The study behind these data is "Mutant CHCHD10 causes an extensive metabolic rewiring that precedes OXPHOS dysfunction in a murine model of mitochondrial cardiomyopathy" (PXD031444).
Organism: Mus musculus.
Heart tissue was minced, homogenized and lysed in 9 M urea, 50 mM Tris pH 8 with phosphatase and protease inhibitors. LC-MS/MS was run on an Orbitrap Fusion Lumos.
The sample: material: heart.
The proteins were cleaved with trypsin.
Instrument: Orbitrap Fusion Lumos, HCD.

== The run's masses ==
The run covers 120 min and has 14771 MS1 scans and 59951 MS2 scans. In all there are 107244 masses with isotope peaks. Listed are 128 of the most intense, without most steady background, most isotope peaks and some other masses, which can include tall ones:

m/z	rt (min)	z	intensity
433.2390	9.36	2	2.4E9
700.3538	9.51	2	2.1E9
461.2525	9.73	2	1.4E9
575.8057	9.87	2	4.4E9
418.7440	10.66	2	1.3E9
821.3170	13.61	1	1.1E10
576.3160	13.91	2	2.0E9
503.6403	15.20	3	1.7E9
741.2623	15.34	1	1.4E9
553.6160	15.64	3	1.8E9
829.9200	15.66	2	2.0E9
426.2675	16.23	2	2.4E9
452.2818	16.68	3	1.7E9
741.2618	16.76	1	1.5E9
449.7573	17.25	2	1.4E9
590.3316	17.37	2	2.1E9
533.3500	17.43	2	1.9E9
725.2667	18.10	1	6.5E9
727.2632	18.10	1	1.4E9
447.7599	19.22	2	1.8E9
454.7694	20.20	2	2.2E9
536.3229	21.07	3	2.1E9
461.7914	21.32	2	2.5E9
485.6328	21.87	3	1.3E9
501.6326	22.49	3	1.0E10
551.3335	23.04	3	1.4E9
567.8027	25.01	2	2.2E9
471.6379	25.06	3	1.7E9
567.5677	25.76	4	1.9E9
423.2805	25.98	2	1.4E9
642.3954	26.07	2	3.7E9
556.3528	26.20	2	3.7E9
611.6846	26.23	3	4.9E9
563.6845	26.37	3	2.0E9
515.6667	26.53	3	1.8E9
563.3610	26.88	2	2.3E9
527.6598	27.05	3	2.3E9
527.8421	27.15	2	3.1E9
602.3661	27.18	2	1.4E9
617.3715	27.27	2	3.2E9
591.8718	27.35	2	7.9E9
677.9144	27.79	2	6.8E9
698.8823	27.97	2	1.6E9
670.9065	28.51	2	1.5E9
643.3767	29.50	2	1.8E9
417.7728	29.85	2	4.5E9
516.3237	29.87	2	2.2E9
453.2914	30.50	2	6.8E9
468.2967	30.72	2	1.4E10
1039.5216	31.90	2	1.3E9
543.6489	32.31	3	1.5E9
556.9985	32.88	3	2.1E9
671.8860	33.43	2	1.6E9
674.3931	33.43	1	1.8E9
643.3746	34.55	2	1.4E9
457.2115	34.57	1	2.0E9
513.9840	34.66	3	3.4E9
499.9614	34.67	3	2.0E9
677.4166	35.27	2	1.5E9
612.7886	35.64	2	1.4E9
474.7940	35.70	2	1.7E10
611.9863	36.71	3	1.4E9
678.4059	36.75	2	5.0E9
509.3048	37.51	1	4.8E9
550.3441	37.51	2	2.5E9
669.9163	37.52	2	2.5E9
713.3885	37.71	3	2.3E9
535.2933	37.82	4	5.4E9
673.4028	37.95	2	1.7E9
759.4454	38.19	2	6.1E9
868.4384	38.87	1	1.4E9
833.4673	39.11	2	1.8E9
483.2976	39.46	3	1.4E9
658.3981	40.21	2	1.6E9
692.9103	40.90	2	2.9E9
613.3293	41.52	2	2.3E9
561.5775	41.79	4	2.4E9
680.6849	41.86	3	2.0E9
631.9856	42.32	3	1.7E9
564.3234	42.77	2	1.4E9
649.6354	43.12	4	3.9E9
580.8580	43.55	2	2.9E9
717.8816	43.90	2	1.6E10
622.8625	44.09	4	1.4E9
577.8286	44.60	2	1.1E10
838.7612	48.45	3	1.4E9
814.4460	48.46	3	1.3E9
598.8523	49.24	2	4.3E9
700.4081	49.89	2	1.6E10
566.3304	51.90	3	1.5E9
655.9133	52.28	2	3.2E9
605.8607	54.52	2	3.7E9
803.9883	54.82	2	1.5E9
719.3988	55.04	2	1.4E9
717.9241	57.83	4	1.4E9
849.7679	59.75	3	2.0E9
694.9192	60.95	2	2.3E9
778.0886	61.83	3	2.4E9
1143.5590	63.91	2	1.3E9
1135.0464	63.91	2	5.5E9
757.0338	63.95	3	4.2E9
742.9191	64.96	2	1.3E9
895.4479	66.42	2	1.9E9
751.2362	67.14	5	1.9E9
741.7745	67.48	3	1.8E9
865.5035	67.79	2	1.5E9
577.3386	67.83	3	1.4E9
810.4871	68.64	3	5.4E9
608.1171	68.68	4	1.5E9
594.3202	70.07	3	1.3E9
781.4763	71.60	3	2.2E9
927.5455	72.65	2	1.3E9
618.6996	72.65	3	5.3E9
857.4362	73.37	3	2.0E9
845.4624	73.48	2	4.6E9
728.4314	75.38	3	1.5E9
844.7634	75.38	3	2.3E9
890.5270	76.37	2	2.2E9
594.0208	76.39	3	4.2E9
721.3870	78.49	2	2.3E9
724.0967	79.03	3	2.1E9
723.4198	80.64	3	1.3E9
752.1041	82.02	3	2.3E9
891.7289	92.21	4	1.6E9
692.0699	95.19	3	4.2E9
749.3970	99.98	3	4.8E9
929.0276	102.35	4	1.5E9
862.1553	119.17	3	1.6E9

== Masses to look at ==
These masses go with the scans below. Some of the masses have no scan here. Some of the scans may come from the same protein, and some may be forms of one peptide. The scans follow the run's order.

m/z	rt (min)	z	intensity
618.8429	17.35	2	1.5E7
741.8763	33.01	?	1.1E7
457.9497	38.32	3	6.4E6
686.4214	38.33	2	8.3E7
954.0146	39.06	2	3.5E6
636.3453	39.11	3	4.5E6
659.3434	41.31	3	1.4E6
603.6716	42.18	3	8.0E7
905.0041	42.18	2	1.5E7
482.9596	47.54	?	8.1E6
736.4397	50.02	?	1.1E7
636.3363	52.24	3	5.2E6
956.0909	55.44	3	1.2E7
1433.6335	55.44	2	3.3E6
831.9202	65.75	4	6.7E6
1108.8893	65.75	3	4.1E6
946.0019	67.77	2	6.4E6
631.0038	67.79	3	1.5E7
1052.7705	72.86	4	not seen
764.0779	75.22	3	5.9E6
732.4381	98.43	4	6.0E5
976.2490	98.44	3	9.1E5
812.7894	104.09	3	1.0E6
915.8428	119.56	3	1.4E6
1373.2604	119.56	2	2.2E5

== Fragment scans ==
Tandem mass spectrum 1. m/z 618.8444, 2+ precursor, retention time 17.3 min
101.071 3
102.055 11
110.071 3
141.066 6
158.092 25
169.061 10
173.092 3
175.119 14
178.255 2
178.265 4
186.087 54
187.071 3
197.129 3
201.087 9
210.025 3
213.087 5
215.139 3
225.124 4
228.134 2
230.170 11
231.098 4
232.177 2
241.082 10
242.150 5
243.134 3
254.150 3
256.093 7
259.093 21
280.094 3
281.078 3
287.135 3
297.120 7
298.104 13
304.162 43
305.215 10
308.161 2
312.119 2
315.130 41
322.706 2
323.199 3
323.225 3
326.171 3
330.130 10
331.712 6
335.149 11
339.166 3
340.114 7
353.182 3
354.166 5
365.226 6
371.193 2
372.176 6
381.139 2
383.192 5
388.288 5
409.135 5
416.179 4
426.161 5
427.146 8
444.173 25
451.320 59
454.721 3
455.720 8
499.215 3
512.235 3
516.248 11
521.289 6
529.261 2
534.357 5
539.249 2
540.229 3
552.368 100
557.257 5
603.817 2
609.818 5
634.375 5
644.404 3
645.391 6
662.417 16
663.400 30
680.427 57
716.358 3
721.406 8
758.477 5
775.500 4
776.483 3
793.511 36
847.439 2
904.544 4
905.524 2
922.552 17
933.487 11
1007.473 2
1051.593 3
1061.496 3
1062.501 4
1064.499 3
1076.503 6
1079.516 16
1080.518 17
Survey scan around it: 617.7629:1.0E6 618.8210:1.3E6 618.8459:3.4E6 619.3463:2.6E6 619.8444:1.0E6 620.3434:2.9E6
ID: NAEELQTK(+304.21) (confidence 0.99)
Interpreted peaks:
- 552.368: y2
- 451.320: y1
- 680.427: y3
- 186.087: b2
- 315.130: b3
- 793.511: y4
- 663.400: y3-NH3
- 444.173: b4
- 158.092: a2
- 259.093: EE internal
- 922.552: y5
- 662.417: y3-H2O
- 298.104: b3-NH3
- 102.055: imm(E)
- 305.215: intact tag
- 330.130: AEE internal
- 241.082: EE-H2O internal
- 169.061: b2-NH3
- 201.087: AE internal
- 427.146: b4-NH3
- 297.120: b3-H2O
- 372.176: EEL internal
- 354.166: EEL-H2O internal
- 426.161: b4-H2O
- 534.357: y2-H2O
- 242.150: LQ internal
- 557.257: b5
- 225.124: EL-H2O internal
- 416.179: a4
- 775.500: y4-H2O
- 904.544: y5-H2O
- 231.098: EE-CO internal
- 1051.593: y6
- 243.134: EL internal
- 287.135: a3
- 101.071: imm(Q)
- 776.483: y4-NH3
- 215.139: EL-CO internal
- 173.092: AE-CO internal
- 540.229: b5-NH3
- 353.182: ELQ-H2O internal
- 905.524: y5-NH3
- 539.249: b5-H2O
- 312.119: AEE-H2O internal
- 529.261: a5
- 371.193: ELQ internal

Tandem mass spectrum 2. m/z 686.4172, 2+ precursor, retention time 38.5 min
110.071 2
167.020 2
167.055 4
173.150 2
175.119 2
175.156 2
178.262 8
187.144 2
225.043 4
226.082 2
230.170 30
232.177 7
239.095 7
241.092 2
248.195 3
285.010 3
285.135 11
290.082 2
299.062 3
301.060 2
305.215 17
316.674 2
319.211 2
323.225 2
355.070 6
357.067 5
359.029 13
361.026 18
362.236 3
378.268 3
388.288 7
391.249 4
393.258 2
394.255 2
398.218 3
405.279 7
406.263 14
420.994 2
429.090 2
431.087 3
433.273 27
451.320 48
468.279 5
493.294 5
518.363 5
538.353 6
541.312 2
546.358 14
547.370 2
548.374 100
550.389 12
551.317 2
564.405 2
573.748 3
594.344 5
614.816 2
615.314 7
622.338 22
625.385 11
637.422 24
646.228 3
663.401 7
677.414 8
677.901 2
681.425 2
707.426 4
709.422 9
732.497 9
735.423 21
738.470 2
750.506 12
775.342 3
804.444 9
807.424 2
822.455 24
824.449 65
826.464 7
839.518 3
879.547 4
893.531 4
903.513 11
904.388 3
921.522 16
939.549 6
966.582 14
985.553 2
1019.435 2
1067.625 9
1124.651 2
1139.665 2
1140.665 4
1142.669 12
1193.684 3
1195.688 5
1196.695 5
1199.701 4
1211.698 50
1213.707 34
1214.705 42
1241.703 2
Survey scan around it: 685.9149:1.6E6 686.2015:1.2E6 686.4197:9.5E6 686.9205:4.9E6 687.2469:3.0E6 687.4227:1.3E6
ID: (+304.21)-TSELSVK(+304.21) (confidence 0.90)
Interpreted peaks:
- 451.320: y1
- 637.422: y3
- 822.455: b5
- 622.338: b3
- 735.423: b4
- 305.215: intact tag
- 921.522: b6
- 966.582: y6
- 406.263: b1
- 750.506: y4
- 550.389: y2
- 903.513: b6-H2O
- 804.444: b5-H2O
- 732.497: y4-H2O
- 677.414: precursor-H2O++
- 493.294: b2
- 594.344: a3
- 707.426: a4
- 879.547: y5
- 893.531: a6
- 378.268: a1

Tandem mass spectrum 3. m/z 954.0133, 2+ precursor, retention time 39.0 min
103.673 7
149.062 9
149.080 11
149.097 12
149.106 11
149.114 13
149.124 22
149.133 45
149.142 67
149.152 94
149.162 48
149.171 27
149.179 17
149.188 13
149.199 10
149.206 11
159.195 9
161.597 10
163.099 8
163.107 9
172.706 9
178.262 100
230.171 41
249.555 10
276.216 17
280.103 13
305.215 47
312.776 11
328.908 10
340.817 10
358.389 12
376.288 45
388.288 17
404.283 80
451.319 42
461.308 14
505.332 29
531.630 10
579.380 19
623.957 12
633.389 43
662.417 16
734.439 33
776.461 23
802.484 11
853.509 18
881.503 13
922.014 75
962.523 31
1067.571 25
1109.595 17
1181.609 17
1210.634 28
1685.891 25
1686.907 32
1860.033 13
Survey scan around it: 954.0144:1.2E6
ID: (+304.21)-VTQTFGENM(+15.99)QK(+304.21) (confidence 0.99)
Interpreted peaks:
- 404.283: b1
- 922.014: precursor-CH4SO++
- 305.215: intact tag
- 376.288: a1
- 633.389: b3
- 451.319: y1
- 734.439: b4
- 962.523: y6-CH4SO
- 505.332: b2
- 1210.634: y8-CH4SO
- 1067.571: b7
- 776.461: y4-CH4SO
- 579.380: y2
- 853.509: a5
- 1109.595: y7-CH4SO
- 1181.609: b8
- 662.417: y3-CH4SO
- 881.503: b5

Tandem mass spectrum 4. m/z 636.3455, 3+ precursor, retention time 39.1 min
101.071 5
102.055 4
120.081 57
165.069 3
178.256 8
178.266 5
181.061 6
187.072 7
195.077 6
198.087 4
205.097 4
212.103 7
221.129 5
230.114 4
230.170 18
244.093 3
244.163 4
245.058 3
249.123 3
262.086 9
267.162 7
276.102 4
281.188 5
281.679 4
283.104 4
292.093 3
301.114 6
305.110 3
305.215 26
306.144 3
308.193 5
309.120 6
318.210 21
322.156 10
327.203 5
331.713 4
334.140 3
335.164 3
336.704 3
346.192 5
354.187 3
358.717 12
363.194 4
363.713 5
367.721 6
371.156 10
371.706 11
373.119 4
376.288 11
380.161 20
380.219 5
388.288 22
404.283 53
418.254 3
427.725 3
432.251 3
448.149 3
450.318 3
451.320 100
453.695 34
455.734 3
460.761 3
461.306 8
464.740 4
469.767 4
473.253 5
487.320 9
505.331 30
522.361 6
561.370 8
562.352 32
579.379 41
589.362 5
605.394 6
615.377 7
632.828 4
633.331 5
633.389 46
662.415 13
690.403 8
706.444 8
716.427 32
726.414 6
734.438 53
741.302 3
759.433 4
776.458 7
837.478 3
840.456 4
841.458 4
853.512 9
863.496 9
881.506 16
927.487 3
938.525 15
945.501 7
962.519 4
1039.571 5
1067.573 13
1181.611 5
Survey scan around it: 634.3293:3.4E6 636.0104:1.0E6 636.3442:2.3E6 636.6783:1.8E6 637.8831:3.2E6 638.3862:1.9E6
Same neutral mass as scan 3, at another charge and at about the same time. Shared peaks include scan 3's b2, b3, b4, b5, b7, b8, y1 and y2.
ID: (+304.21)-VTQTFGENM(+15.99)QK(+304.21) (confidence 0.99)
Interpreted peaks:
- 451.320: y1
- 120.081: imm(F)
- 404.283: b1
- 734.438: b4
- 633.389: b3
- 579.379: y2
- 562.352: y2-NH3
- 716.427: b4-H2O
- 505.331: b2
- 305.215: intact tag
- 881.506: b5
- 938.525: b6
- 1067.573: b7
- 662.415: y3-CH4SO
- 376.288: a1
- 262.086: NM(+15.99) internal
- 487.320: b2-H2O
- 853.512: a5
- 863.496: b5-H2O
- 561.370: y2-H2O
- 706.444: a4
- 187.072: GE internal
- 776.458: y4-CH4SO
- 212.103: TQ-H2O internal
- 615.377: b3-H2O
- 726.414: y3
- 605.394: a3
- 301.114: GEN internal
- 221.129: TF-CO internal
- 101.071: imm(Q)
- 363.713: y3++
- 1039.571: a7
- 1181.611: b8
- 102.055: imm(E)
- 962.519: y6-CH4SO
- 205.097: FG internal
- 331.713: y3-CH4SO++
- 230.114: TQ internal
- 281.679: y2-NH3++
- 283.104: GEN-H2O internal
- 841.458: y4 iso1
- 276.102: M(+15.99)Q internal
- 840.456: y4
- 306.144: TFG internal
- 448.149: GENM(+15.99) internal
- 249.123: TF internal
- 334.140: FGE internal
- 244.093: EN internal

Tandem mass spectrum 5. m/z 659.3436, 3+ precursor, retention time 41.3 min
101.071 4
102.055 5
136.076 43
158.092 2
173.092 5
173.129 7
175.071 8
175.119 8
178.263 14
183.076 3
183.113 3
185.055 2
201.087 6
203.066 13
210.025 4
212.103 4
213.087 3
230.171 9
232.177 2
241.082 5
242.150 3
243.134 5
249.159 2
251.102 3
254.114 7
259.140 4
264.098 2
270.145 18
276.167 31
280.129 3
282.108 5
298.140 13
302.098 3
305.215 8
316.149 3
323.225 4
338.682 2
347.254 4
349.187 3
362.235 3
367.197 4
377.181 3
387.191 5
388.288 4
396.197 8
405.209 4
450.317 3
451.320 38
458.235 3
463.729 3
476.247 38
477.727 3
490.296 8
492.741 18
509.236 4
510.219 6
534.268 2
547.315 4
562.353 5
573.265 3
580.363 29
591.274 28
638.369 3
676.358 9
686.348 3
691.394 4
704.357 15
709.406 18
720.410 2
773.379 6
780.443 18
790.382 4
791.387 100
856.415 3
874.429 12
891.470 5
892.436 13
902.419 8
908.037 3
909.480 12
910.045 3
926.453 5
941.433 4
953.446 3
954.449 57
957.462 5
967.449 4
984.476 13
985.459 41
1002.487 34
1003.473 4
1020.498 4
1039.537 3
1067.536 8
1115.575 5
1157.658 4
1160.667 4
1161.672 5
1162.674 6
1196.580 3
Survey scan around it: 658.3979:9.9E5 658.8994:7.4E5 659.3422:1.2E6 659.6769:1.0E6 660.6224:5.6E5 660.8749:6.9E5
ID: (+304.21)-GQGEDYIEAEEK(+304.21) (confidence 0.99)
Interpreted peaks:
- 791.387: b5
- 954.449: b6
- 136.076: imm(Y)
- 451.320: y1
- 580.363: y2
- 709.406: y3
- 780.443: y4
- 909.480: y5
- 676.358: b4
- 305.215: intact tag
- 490.296: b2
- 1067.536: b7
- 773.379: b5-H2O
- 562.353: y2-H2O
- 926.453: a6
- 102.055: imm(E)
- 891.470: y5-H2O
- 547.315: b3
- 101.071: imm(Q)
- 691.394: y3-H2O
- 1196.580: b8
- 362.235: b1
- 302.098: GED internal
- 1039.537: a7

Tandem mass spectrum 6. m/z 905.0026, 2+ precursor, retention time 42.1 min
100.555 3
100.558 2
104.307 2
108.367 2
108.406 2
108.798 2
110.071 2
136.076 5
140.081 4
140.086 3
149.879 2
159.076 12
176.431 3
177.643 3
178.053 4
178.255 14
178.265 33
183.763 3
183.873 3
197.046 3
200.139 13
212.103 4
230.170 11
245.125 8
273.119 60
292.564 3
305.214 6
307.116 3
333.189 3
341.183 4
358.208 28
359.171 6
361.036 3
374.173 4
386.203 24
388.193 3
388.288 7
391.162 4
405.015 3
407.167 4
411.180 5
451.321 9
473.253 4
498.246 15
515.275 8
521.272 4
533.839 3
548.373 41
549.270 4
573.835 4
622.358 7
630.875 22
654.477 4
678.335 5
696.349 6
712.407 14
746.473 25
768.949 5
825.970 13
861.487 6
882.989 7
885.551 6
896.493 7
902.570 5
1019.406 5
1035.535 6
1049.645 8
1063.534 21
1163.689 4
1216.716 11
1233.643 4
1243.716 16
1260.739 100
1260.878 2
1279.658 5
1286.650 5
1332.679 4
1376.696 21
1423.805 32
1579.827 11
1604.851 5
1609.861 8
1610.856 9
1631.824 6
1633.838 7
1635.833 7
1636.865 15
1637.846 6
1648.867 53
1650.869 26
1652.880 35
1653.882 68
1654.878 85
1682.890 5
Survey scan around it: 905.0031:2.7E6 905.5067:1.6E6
ID: SANIYPNFRPTPK(+304.21) (confidence 0.99)
Interpreted peaks:
- 1260.739: y8
- 273.119: b3
- 548.373: y2
- 1423.805: y9
- 358.208: a4
- 746.473: y4
- 386.203: b4
- 630.875: y8++
- 1063.534: b9
- 1243.716: y8-NH3
- 712.407: y9++
- 825.970: y11++
- 159.076: b2
- 451.321: y1
- 245.125: a3
- 1049.645: y6
- 515.275: PNFR internal
- 896.493: precursor-NH3++
- 622.358: y8-NH3++
- 359.171: PNF internal
- 305.214: intact tag
- 1035.535: a9
- 861.487: y12++
- 885.551: y5-NH3
- 136.076: imm(Y)
- 768.949: y10++
- 902.570: y5
- 1163.689: y7
- 212.103: PN internal
- 573.835: y7-NH3++
- 549.270: b5
- 521.272: a5

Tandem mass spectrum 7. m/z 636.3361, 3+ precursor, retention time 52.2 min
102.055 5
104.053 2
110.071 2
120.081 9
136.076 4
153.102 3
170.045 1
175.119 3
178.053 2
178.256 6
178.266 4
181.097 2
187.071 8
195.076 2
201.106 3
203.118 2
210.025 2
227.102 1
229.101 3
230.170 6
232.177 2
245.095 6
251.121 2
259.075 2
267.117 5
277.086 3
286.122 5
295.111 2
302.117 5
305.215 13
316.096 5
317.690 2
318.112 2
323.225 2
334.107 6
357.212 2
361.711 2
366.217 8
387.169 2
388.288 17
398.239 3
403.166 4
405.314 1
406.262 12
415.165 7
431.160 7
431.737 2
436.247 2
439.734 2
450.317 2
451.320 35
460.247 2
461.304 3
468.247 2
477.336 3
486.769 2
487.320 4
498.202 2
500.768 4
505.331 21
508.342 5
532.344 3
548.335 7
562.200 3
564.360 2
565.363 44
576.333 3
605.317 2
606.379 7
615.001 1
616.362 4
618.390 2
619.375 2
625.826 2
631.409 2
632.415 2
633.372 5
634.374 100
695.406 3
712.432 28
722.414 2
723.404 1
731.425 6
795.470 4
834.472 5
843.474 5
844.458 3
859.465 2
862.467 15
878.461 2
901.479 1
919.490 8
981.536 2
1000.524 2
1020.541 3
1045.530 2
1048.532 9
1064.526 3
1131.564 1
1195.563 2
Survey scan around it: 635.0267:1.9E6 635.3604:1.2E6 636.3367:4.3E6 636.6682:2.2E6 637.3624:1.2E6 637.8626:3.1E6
ID: (+304.21)-TVEPMGEM(+15.99)FNK(+304.21) (confidence 0.99)
Interpreted peaks:
- 634.374: b3
- 565.363: y2
- 451.320: y1
- 712.432: y3
- 505.331: b2
- 862.467: b5
- 305.215: intact tag
- 406.262: b1
- 120.081: imm(F)
- 1048.532: b7
- 187.071: GE internal
- 919.490: b6
- 606.379: a3
- 548.335: y2-NH3
- 415.165: EPMG internal
- 334.107: GEM(+15.99) internal
- 731.425: b4
- 286.122: PMG internal
- 267.117: M(+15.99)F-CO internal
- 834.472: a5
- 316.096: GEM(+15.99)-H2O internal
- 102.055: imm(E)
- 795.470: y4-CH4SO
- 487.320: b2-H2O
- 616.362: b3-H2O
- 695.406: y3-NH3
- 562.200: PMGEM(+15.99) internal
- 201.106: PM-CO internal
- 844.458: b5-H2O
- 477.336: a2
- 1020.541: a7
- 229.101: PM internal
- 277.086: EM(+15.99) internal
- 859.465: y4
- 259.075: EM(+15.99)-H2O internal
- 981.536: y6-CH4SO
- 104.053: imm(M)
- 295.111: M(+15.99)F internal
- 1045.530: y6
- 318.112: MGE internal
- 1195.563: b8
- 901.479: b6-H2O
- 615.001: precursor-CH4SO+++
- 227.102: EP internal
- 1131.564: b8-CH4SO

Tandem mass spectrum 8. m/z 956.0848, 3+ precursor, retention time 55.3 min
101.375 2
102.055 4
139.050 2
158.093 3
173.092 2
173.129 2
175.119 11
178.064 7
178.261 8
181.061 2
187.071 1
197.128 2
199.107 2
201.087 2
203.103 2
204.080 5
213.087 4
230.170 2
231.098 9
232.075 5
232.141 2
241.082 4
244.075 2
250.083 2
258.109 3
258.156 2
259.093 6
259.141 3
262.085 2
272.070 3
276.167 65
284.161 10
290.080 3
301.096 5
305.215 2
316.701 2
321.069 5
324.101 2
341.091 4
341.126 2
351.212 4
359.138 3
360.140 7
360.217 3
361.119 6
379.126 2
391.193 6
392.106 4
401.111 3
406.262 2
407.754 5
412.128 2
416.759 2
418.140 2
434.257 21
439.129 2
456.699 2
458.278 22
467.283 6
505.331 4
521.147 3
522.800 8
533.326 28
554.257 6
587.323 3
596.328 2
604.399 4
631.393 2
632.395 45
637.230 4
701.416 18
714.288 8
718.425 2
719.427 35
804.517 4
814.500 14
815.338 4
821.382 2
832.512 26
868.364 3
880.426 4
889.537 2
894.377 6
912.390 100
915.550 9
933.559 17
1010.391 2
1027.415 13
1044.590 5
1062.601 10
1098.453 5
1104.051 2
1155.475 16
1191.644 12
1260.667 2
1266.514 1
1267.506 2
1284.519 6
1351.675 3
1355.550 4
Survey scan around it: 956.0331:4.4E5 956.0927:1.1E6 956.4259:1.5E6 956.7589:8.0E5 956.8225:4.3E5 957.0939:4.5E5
ID: (+304.21)-EVVSLTEEC(+57.02)C(+57.02)AEGADPTC(+57.02)YDTR (confidence 0.90)
Interpreted peaks:
- 912.390: y7
- 276.167: y2
- 632.395: b3
- 719.427: b4
- 533.326: b2
- 832.512: b5
- 434.257: b1
- 701.416: b4-H2O
- 933.559: b6
- 1155.475: y10
- 814.500: b5-H2O
- 1027.415: y8
- 1191.644: b8
- 175.119: y1
- 1062.601: b7
- 231.098: TE internal
- 915.550: b6-H2O
- 714.288: y5
- 360.140: TEE internal
- 259.093: EE internal
- 391.193: y3
- 554.257: y4
- 894.377: y7-H2O
- 361.119: C(+57.02)AE internal
- 1284.519: y11
- 321.069: C(+57.02)C(+57.02) internal
- 232.075: C(+57.02)A internal
- 204.080: C(+57.02)A-CO internal
- 1044.590: b7-H2O
- 1098.453: y9
- 604.399: a3
- 392.106: C(+57.02)C(+57.02)A internal
- 637.230: PTC(+57.02)YD internal
- 815.338: y6
- 804.517: a5
- 1355.550: y12
- 241.082: EE-H2O internal
- 505.331: a2
- 213.087: DP internal
- 102.055: imm(E)
- 258.109: AEG internal
- 259.141: y2-NH3
- 290.080: EC(+57.02) internal
- 521.147: EC(+57.02)C(+57.02)A internal
- 359.138: PTC(+57.02) internal
- 1351.675: b9
- 158.093: y1-NH3
- 272.070: EC(+57.02)-H2O internal
- 439.129: C(+57.02)YD internal
- 341.126: PTC(+57.02)-H2O internal
- 201.087: AE internal
- 262.085: TC(+57.02) internal
- 258.156: y2-H2O
- 456.699: y7++
- 173.092: AE-CO internal
- 199.107: PT internal
- 1010.391: y8-NH3
- 203.103: TE-CO internal
- 418.140: C(+57.02)AEG internal
- 406.262: a1
- 305.215: intact tag
- 324.101: C(+57.02)Y internal
- 244.075: TC(+57.02)-H2O internal
- 1266.514: y11-H2O
- 187.071: EG internal

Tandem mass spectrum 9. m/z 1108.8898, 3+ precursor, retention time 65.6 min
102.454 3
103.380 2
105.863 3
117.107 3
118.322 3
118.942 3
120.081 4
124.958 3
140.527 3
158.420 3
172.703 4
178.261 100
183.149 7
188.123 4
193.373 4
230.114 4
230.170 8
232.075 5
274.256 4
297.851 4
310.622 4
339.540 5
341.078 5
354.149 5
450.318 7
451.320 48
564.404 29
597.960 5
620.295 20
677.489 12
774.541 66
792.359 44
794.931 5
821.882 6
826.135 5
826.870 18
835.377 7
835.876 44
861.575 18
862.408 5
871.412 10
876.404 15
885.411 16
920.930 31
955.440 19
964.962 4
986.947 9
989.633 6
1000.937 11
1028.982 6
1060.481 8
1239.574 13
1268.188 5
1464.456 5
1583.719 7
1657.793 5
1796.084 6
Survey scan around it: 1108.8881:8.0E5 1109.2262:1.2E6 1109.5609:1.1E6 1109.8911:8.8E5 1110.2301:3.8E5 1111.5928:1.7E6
ID: (+304.21)-TLREC(+57.02)C(+57.02)DTQDSVAC(+57.02)FSTQSPLLK(+304.21) (confidence 0.99)
Interpreted peaks:
- 774.541: y4
- 451.320: y1
- 792.359: b10++
- 835.876: b11++
- 920.930: b13++
- 564.404: y2
- 620.295: b7++
- 826.870: b11-H2O++
- 861.575: y5
- 885.411: b12++
- 876.404: b12-H2O++
- 1239.574: b7
- 677.489: y3
- 1000.937: b14++
- 1583.719: b10
- 989.633: y6
- 232.075: AC(+57.02) internal
- 230.114: TQ internal
- 120.081: imm(F)

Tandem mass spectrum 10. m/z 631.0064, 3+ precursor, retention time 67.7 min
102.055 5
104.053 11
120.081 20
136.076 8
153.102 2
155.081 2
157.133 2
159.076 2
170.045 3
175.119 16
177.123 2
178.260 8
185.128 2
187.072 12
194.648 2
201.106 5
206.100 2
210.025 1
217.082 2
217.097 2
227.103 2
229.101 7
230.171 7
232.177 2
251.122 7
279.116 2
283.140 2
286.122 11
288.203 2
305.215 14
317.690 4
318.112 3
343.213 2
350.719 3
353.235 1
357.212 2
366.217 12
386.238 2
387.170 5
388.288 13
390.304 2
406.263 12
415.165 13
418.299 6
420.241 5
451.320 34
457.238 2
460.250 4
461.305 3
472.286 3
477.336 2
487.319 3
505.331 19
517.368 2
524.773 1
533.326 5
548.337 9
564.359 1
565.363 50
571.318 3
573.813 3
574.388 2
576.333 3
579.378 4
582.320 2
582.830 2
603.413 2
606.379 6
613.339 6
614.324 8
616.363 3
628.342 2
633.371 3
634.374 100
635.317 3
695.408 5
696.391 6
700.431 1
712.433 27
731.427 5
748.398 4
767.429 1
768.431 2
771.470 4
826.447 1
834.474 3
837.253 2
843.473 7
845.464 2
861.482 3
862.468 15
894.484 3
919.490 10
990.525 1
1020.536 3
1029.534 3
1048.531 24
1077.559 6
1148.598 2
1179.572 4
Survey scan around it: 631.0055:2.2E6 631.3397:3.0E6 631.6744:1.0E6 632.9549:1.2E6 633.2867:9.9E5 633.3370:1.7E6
Relative to scan 7, this peptide measures about 15.99 Da lighter. Shared peaks include that scan's b3, b4, b5, b6, b7, y1, y2 and y3. Shifted by that mass: that scan's b8 to 1179.572, y4 to 843.473, y6 to 1029.534.
ID: (+304.21)-TVEPMGEMFNK(+304.21) (confidence 0.99)
Interpreted peaks:
- 634.374: b3
- 565.363: y2
- 451.320: y1
- 712.433: y3
- 1048.531: b7
- 120.081: imm(F)
- 505.331: b2
- 862.468: b5
- 305.215: intact tag
- 415.165: EPMG internal
- 187.072: GE internal
- 406.263: b1
- 104.053: imm(M)
- 286.122: PMG internal
- 919.490: b6
- 548.337: y2-NH3
- 251.122: MF-CO internal
- 229.101: PM internal
- 843.473: y4
- 606.379: a3
- 102.055: imm(E)
- 201.106: PM-CO internal
- 731.427: b4
- 695.408: y3-NH3
- 1179.572: b8
- 487.319: b2-H2O
- 318.112: MGE internal
- 1020.536: a7
- 616.363: b3-H2O
- 834.474: a5
- 1029.534: y6
- 279.116: MF internal
- 227.103: EP internal
- 159.076: GE-CO internal
- 477.336: a2
- 826.447: y4-NH3

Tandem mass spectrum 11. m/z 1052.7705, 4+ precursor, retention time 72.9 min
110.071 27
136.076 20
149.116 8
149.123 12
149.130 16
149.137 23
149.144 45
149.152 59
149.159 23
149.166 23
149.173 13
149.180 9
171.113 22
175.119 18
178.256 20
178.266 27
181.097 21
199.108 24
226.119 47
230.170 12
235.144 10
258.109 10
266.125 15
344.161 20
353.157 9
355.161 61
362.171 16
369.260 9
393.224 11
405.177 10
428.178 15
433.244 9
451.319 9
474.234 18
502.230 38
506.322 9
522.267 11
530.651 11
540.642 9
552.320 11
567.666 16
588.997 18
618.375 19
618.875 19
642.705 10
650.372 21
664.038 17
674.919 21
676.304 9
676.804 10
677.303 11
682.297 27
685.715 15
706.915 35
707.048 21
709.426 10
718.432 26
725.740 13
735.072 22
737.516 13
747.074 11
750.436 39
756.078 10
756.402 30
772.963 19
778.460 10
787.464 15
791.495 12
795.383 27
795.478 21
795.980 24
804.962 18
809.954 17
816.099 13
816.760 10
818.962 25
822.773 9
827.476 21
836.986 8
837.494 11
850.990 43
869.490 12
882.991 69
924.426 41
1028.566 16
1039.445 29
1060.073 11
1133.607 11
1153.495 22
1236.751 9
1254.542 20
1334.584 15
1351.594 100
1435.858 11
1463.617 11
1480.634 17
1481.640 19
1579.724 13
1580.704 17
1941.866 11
ID: (+304.21)-K(+304.21)LC(+57.02)M(+15.99)AALSHQPQEFPTYVEPTNDEIC(+57.02)EAFR selected as M+2 (confidence 0.99)
Interpreted peaks:
- 1351.594: y11
- 882.991: b10++
- 355.161: PQE internal
- 924.426: y7
- 750.436: b8++
- 502.230: PQEF internal
- 706.915: b7++
- 1039.445: y8
- 110.071: imm(H)
- 795.383: y6
- 682.297: y5
- 818.962: b9++
- 1153.495: y9
- 650.372: b6++
- 707.048: b13+++
- 344.161: PTY-H2O internal
- 1254.542: y10
- 136.076: imm(Y)
- 1481.640: y12 iso1
- 588.997: b10+++
- 175.119: y1
- 1480.634: y12
- 664.038: b12+++
- 809.954: b9-H2O++
- 362.171: PTY internal
- 428.178: PTND internal
- 1334.584: y11-NH3
- 737.516: b1
- 1579.724: y13
- 522.267: y4
- 393.224: y3
- 1060.073: b13++
- 1133.607: b14++
- 677.303: y11++ iso2
- 1435.858: b8-CH4SO
- 1463.617: y12-NH3
- 676.804: y11++ iso1
- 405.177: QEF internal
- 756.078: b14+++
- 369.260: b1++
- 676.304: y11++
- 353.157: SHQ internal

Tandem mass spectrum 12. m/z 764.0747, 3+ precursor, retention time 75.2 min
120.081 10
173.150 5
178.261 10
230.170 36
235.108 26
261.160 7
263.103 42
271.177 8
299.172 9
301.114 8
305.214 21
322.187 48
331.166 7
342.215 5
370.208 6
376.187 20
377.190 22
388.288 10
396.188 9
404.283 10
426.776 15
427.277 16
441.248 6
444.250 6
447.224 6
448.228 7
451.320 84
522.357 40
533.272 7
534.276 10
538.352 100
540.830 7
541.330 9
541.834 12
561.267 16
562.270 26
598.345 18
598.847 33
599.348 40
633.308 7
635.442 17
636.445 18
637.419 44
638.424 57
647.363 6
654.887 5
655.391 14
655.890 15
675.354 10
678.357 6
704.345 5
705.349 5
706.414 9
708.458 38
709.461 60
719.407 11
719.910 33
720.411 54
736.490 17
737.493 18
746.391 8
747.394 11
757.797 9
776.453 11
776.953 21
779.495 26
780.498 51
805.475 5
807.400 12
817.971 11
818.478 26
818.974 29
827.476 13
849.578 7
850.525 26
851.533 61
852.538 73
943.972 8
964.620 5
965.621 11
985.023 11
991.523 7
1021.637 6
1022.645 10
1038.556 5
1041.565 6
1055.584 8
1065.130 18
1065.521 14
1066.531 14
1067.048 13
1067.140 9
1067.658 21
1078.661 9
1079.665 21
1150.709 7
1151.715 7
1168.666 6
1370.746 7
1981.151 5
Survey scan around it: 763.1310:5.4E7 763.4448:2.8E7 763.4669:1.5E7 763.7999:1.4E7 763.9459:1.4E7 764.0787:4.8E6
ID: (+304.21)-VC(+57.02)NELAMLGK(+304.21)EDFR (confidence 0.90)
Interpreted peaks:
- 322.187: y2
- 305.214: intact tag
- 807.400: b4
- 985.023: b12++
- 404.283: b1
- 120.081: imm(F)
- 1055.584: y6
- 943.972: y13++
- 991.523: b6
- 1370.746: y9
- 1168.666: y7
- 678.357: b3
- 1038.556: y6-NH3

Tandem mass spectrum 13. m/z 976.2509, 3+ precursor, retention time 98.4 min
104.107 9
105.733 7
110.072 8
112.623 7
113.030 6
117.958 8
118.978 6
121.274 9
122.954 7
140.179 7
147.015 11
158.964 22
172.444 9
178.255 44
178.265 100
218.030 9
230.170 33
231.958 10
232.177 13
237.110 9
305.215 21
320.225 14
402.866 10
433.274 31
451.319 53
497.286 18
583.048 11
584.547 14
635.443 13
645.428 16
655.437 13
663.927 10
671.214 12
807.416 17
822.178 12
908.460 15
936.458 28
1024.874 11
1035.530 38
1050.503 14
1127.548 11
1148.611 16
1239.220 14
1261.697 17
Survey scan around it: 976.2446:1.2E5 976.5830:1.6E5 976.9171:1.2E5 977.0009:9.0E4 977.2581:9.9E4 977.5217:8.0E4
ID: (+304.21)-QTTGDEVLIIQDK(+304.21)LEAIK(+304.21) (confidence 0.99)
Interpreted peaks:
- 451.319: y1
- 1035.530: b7
- 433.274: b1
- 936.458: b6
- 305.215: intact tag
- 807.416: b5
- 1261.697: b9
- 1148.611: b8
- 908.460: a6
- 1239.220: y17-NH3++
- 655.437: y6++
- 635.443: y3

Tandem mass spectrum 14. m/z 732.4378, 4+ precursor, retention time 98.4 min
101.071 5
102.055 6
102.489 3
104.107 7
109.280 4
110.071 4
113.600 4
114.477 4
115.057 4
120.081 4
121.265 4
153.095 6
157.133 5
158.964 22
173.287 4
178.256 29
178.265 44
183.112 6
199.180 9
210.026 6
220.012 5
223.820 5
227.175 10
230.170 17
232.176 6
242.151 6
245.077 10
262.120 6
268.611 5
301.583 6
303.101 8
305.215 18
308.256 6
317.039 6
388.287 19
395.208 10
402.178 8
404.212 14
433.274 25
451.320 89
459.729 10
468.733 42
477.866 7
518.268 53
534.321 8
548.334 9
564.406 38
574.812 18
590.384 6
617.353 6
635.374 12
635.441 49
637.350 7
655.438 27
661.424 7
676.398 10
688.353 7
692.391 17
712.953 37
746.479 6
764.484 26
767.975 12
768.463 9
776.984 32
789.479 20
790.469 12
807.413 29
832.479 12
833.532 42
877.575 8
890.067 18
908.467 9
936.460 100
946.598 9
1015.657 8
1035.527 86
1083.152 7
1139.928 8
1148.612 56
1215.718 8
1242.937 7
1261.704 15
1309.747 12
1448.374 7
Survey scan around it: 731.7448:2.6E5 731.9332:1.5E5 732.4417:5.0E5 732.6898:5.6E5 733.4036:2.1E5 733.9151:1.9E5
The same neutral mass as scan 13, in a different charge state and at about the same time. Recurring here: scan 13's b5, b6, b7, b8, b9, y1, y3 and y6++.
ID: (+304.21)-QTTGDEVLIIQDK(+304.21)LEAIK(+304.21) (confidence 0.99)
Interpreted peaks:
- 936.460: b6
- 451.320: y1
- 1035.527: b7
- 1148.612: b8
- 635.441: y3
- 833.532: y9++
- 564.406: y2
- 712.953: y7++
- 776.984: y8++
- 807.413: b5
- 655.438: y6++
- 764.484: y4
- 433.274: b1
- 789.479: IQDK(+304.21) internal
- 305.215: intact tag
- 890.067: y10++
- 692.391: b4
- 1261.704: b9
- 767.975: y8-H2O++
- 635.374: b3
- 245.077: DE internal
- 227.175: LI internal
- 676.398: QDK(+304.21) internal
- 908.467: a6
- 548.334: DK(+304.21) internal
- 768.463: y8-NH3++
- 199.180: LI-CO internal
- 946.598: y11++
- 534.321: b2
- 877.575: y5
- 661.424: DK(+304.21)L internal
- 242.151: IQ internal
- 746.479: y4-H2O
- 617.353: b3-H2O
- 102.055: imm(E)
- 101.071: imm(Q)

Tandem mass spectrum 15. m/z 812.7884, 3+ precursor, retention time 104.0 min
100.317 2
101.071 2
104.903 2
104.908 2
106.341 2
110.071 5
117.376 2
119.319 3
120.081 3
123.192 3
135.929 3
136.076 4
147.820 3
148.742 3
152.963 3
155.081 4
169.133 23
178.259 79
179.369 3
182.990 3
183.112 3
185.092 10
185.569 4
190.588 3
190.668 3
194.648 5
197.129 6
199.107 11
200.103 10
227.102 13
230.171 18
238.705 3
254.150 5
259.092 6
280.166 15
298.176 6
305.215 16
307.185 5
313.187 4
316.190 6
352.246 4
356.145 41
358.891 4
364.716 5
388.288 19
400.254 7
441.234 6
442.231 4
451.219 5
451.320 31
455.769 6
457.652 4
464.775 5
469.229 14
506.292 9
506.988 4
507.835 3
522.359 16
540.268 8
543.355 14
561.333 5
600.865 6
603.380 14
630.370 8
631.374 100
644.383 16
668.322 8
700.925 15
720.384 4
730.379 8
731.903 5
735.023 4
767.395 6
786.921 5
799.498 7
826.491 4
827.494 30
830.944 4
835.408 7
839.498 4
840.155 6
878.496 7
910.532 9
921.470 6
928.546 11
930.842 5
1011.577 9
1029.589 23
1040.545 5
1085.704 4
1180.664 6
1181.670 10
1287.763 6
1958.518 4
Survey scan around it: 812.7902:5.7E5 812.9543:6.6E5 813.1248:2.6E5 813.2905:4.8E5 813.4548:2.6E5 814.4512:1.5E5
ID: no confident match

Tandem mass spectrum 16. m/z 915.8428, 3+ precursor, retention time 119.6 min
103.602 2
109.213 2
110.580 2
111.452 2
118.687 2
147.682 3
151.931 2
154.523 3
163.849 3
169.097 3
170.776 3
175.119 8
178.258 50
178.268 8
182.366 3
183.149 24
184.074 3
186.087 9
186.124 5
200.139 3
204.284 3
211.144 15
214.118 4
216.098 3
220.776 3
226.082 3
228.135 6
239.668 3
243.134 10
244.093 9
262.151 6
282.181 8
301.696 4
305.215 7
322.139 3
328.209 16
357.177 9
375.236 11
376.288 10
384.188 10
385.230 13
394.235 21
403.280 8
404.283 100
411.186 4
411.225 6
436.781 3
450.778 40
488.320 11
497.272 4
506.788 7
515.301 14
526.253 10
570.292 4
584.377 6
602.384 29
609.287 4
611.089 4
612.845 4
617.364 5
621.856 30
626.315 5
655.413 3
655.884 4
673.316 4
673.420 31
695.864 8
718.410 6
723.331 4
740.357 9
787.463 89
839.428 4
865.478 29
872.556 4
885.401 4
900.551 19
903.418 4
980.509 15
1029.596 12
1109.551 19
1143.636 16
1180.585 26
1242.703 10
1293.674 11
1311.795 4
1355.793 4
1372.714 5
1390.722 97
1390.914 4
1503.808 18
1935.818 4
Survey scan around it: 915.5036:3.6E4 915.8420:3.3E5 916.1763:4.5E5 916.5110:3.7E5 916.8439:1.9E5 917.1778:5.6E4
ID: (+304.21)-VPTANLENVLPLAEDFTEILSR (confidence 0.99)
Interpreted peaks:
- 404.283: b1
- 1390.722: y12
- 787.463: b5
- 673.420: b4
- 865.478: y7
- 602.384: b3
- 1180.585: y10
- 183.149: LP-CO internal
- 900.551: b6
- 1109.551: y9
- 1503.808: y13
- 1143.636: b8
- 211.144: LP internal
- 980.509: y8
- 1029.596: b7
- 488.320: y4
- 375.236: y3
- 1293.674: y11
- 384.188: PTAN internal
- 243.134: LE internal
- 376.288: a1
- 1242.703: b9
- 526.253: PLAED internal
- 357.177: NLE internal
- 244.093: EN internal
- 186.087: AN internal
- 282.181: PLA internal
- 695.864: y12++
- 175.119: y1
- 305.215: intact tag
- 584.377: b3-H2O
- 228.135: NL internal
- 262.151: y2
- 718.410: y6
- 411.225: PLAE internal
- 186.124: NV-CO internal
- 1372.714: y12-H2O
- 626.315: PTANLE internal
- 617.364: y5
- 214.118: NV internal
- 497.272: PTANL internal
- 673.316: PLAEDF internal
- 1355.793: b10
- 872.556: a6
- 200.139: NL-CO internal
- 216.098: EN-CO internal
- 655.413: b4-H2O
- 226.082: EN-H2O internal

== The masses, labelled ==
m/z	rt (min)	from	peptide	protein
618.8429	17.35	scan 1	NAEELQTK(+304.21)	Apoa4
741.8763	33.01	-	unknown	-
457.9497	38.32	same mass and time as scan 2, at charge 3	(+304.21)-TSELSVK(+304.21)	Gc
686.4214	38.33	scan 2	(+304.21)-TSELSVK(+304.21)	Gc
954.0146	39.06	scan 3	(+304.21)-VTQTFGENM(+15.99)QK(+304.21)	Apoa4
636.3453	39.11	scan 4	(+304.21)-VTQTFGENM(+15.99)QK(+304.21)	Apoa4
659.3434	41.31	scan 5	(+304.21)-GQGEDYIEAEEK(+304.21)	Syne2
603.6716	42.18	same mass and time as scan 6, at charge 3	SANIYPNFRPTPK(+304.21)	Ndufb4
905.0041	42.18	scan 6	SANIYPNFRPTPK(+304.21)	Ndufb4
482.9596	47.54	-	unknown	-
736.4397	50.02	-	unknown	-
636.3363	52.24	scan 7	(+304.21)-TVEPMGEM(+15.99)FNK(+304.21)	Apoa4
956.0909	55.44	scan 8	(+304.21)-EVVSLTEEC(+57.02)C(+57.02)AEGADPTC(+57.02)YDTR	Gc
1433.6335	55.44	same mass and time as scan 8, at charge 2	(+304.21)-EVVSLTEEC(+57.02)C(+57.02)AEGADPTC(+57.02)YDTR	Gc
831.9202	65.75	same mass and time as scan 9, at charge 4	(+304.21)-TLREC(+57.02)C(+57.02)DTQDSVAC(+57.02)FSTQSPLLK(+304.21)	Gc
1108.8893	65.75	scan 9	(+304.21)-TLREC(+57.02)C(+57.02)DTQDSVAC(+57.02)FSTQSPLLK(+304.21)	Gc
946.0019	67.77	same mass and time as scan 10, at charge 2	(+304.21)-TVEPMGEMFNK(+304.21)	Apoa4
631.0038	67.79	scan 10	(+304.21)-TVEPMGEMFNK(+304.21)	Apoa4
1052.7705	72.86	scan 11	(+304.21)-K(+304.21)LC(+57.02)M(+15.99)AALSHQPQEFPTYVEPTNDEIC(+57.02)EAFR selected as M+2	Gc
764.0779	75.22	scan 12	(+304.21)-VC(+57.02)NELAMLGK(+304.21)EDFR	Gc
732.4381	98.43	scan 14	(+304.21)-QTTGDEVLIIQDK(+304.21)LEAIK(+304.21)	Dst
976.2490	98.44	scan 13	(+304.21)-QTTGDEVLIIQDK(+304.21)LEAIK(+304.21)	Dst
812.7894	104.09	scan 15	unknown	-
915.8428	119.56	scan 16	(+304.21)-VPTANLENVLPLAEDFTEILSR	Gc
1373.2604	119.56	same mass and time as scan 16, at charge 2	(+304.21)-VPTANLENVLPLAEDFTEILSR	Gc

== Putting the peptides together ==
- Scans 1, 3, 4, 7 and 10: 3 peptides of Apolipoprotein A-IV (Apoa4, P06728). These scans cover residues 120-130, 248-255 and 306-316 of its 395 residues.
- Scans 2, 8, 9, 11, 12 and 16: 6 peptides of Vitamin D-binding protein (Gc, P21614). These scans cover residues 28-41, 66-94, 120-149, 243-264 and 371-393 of its 476 residues.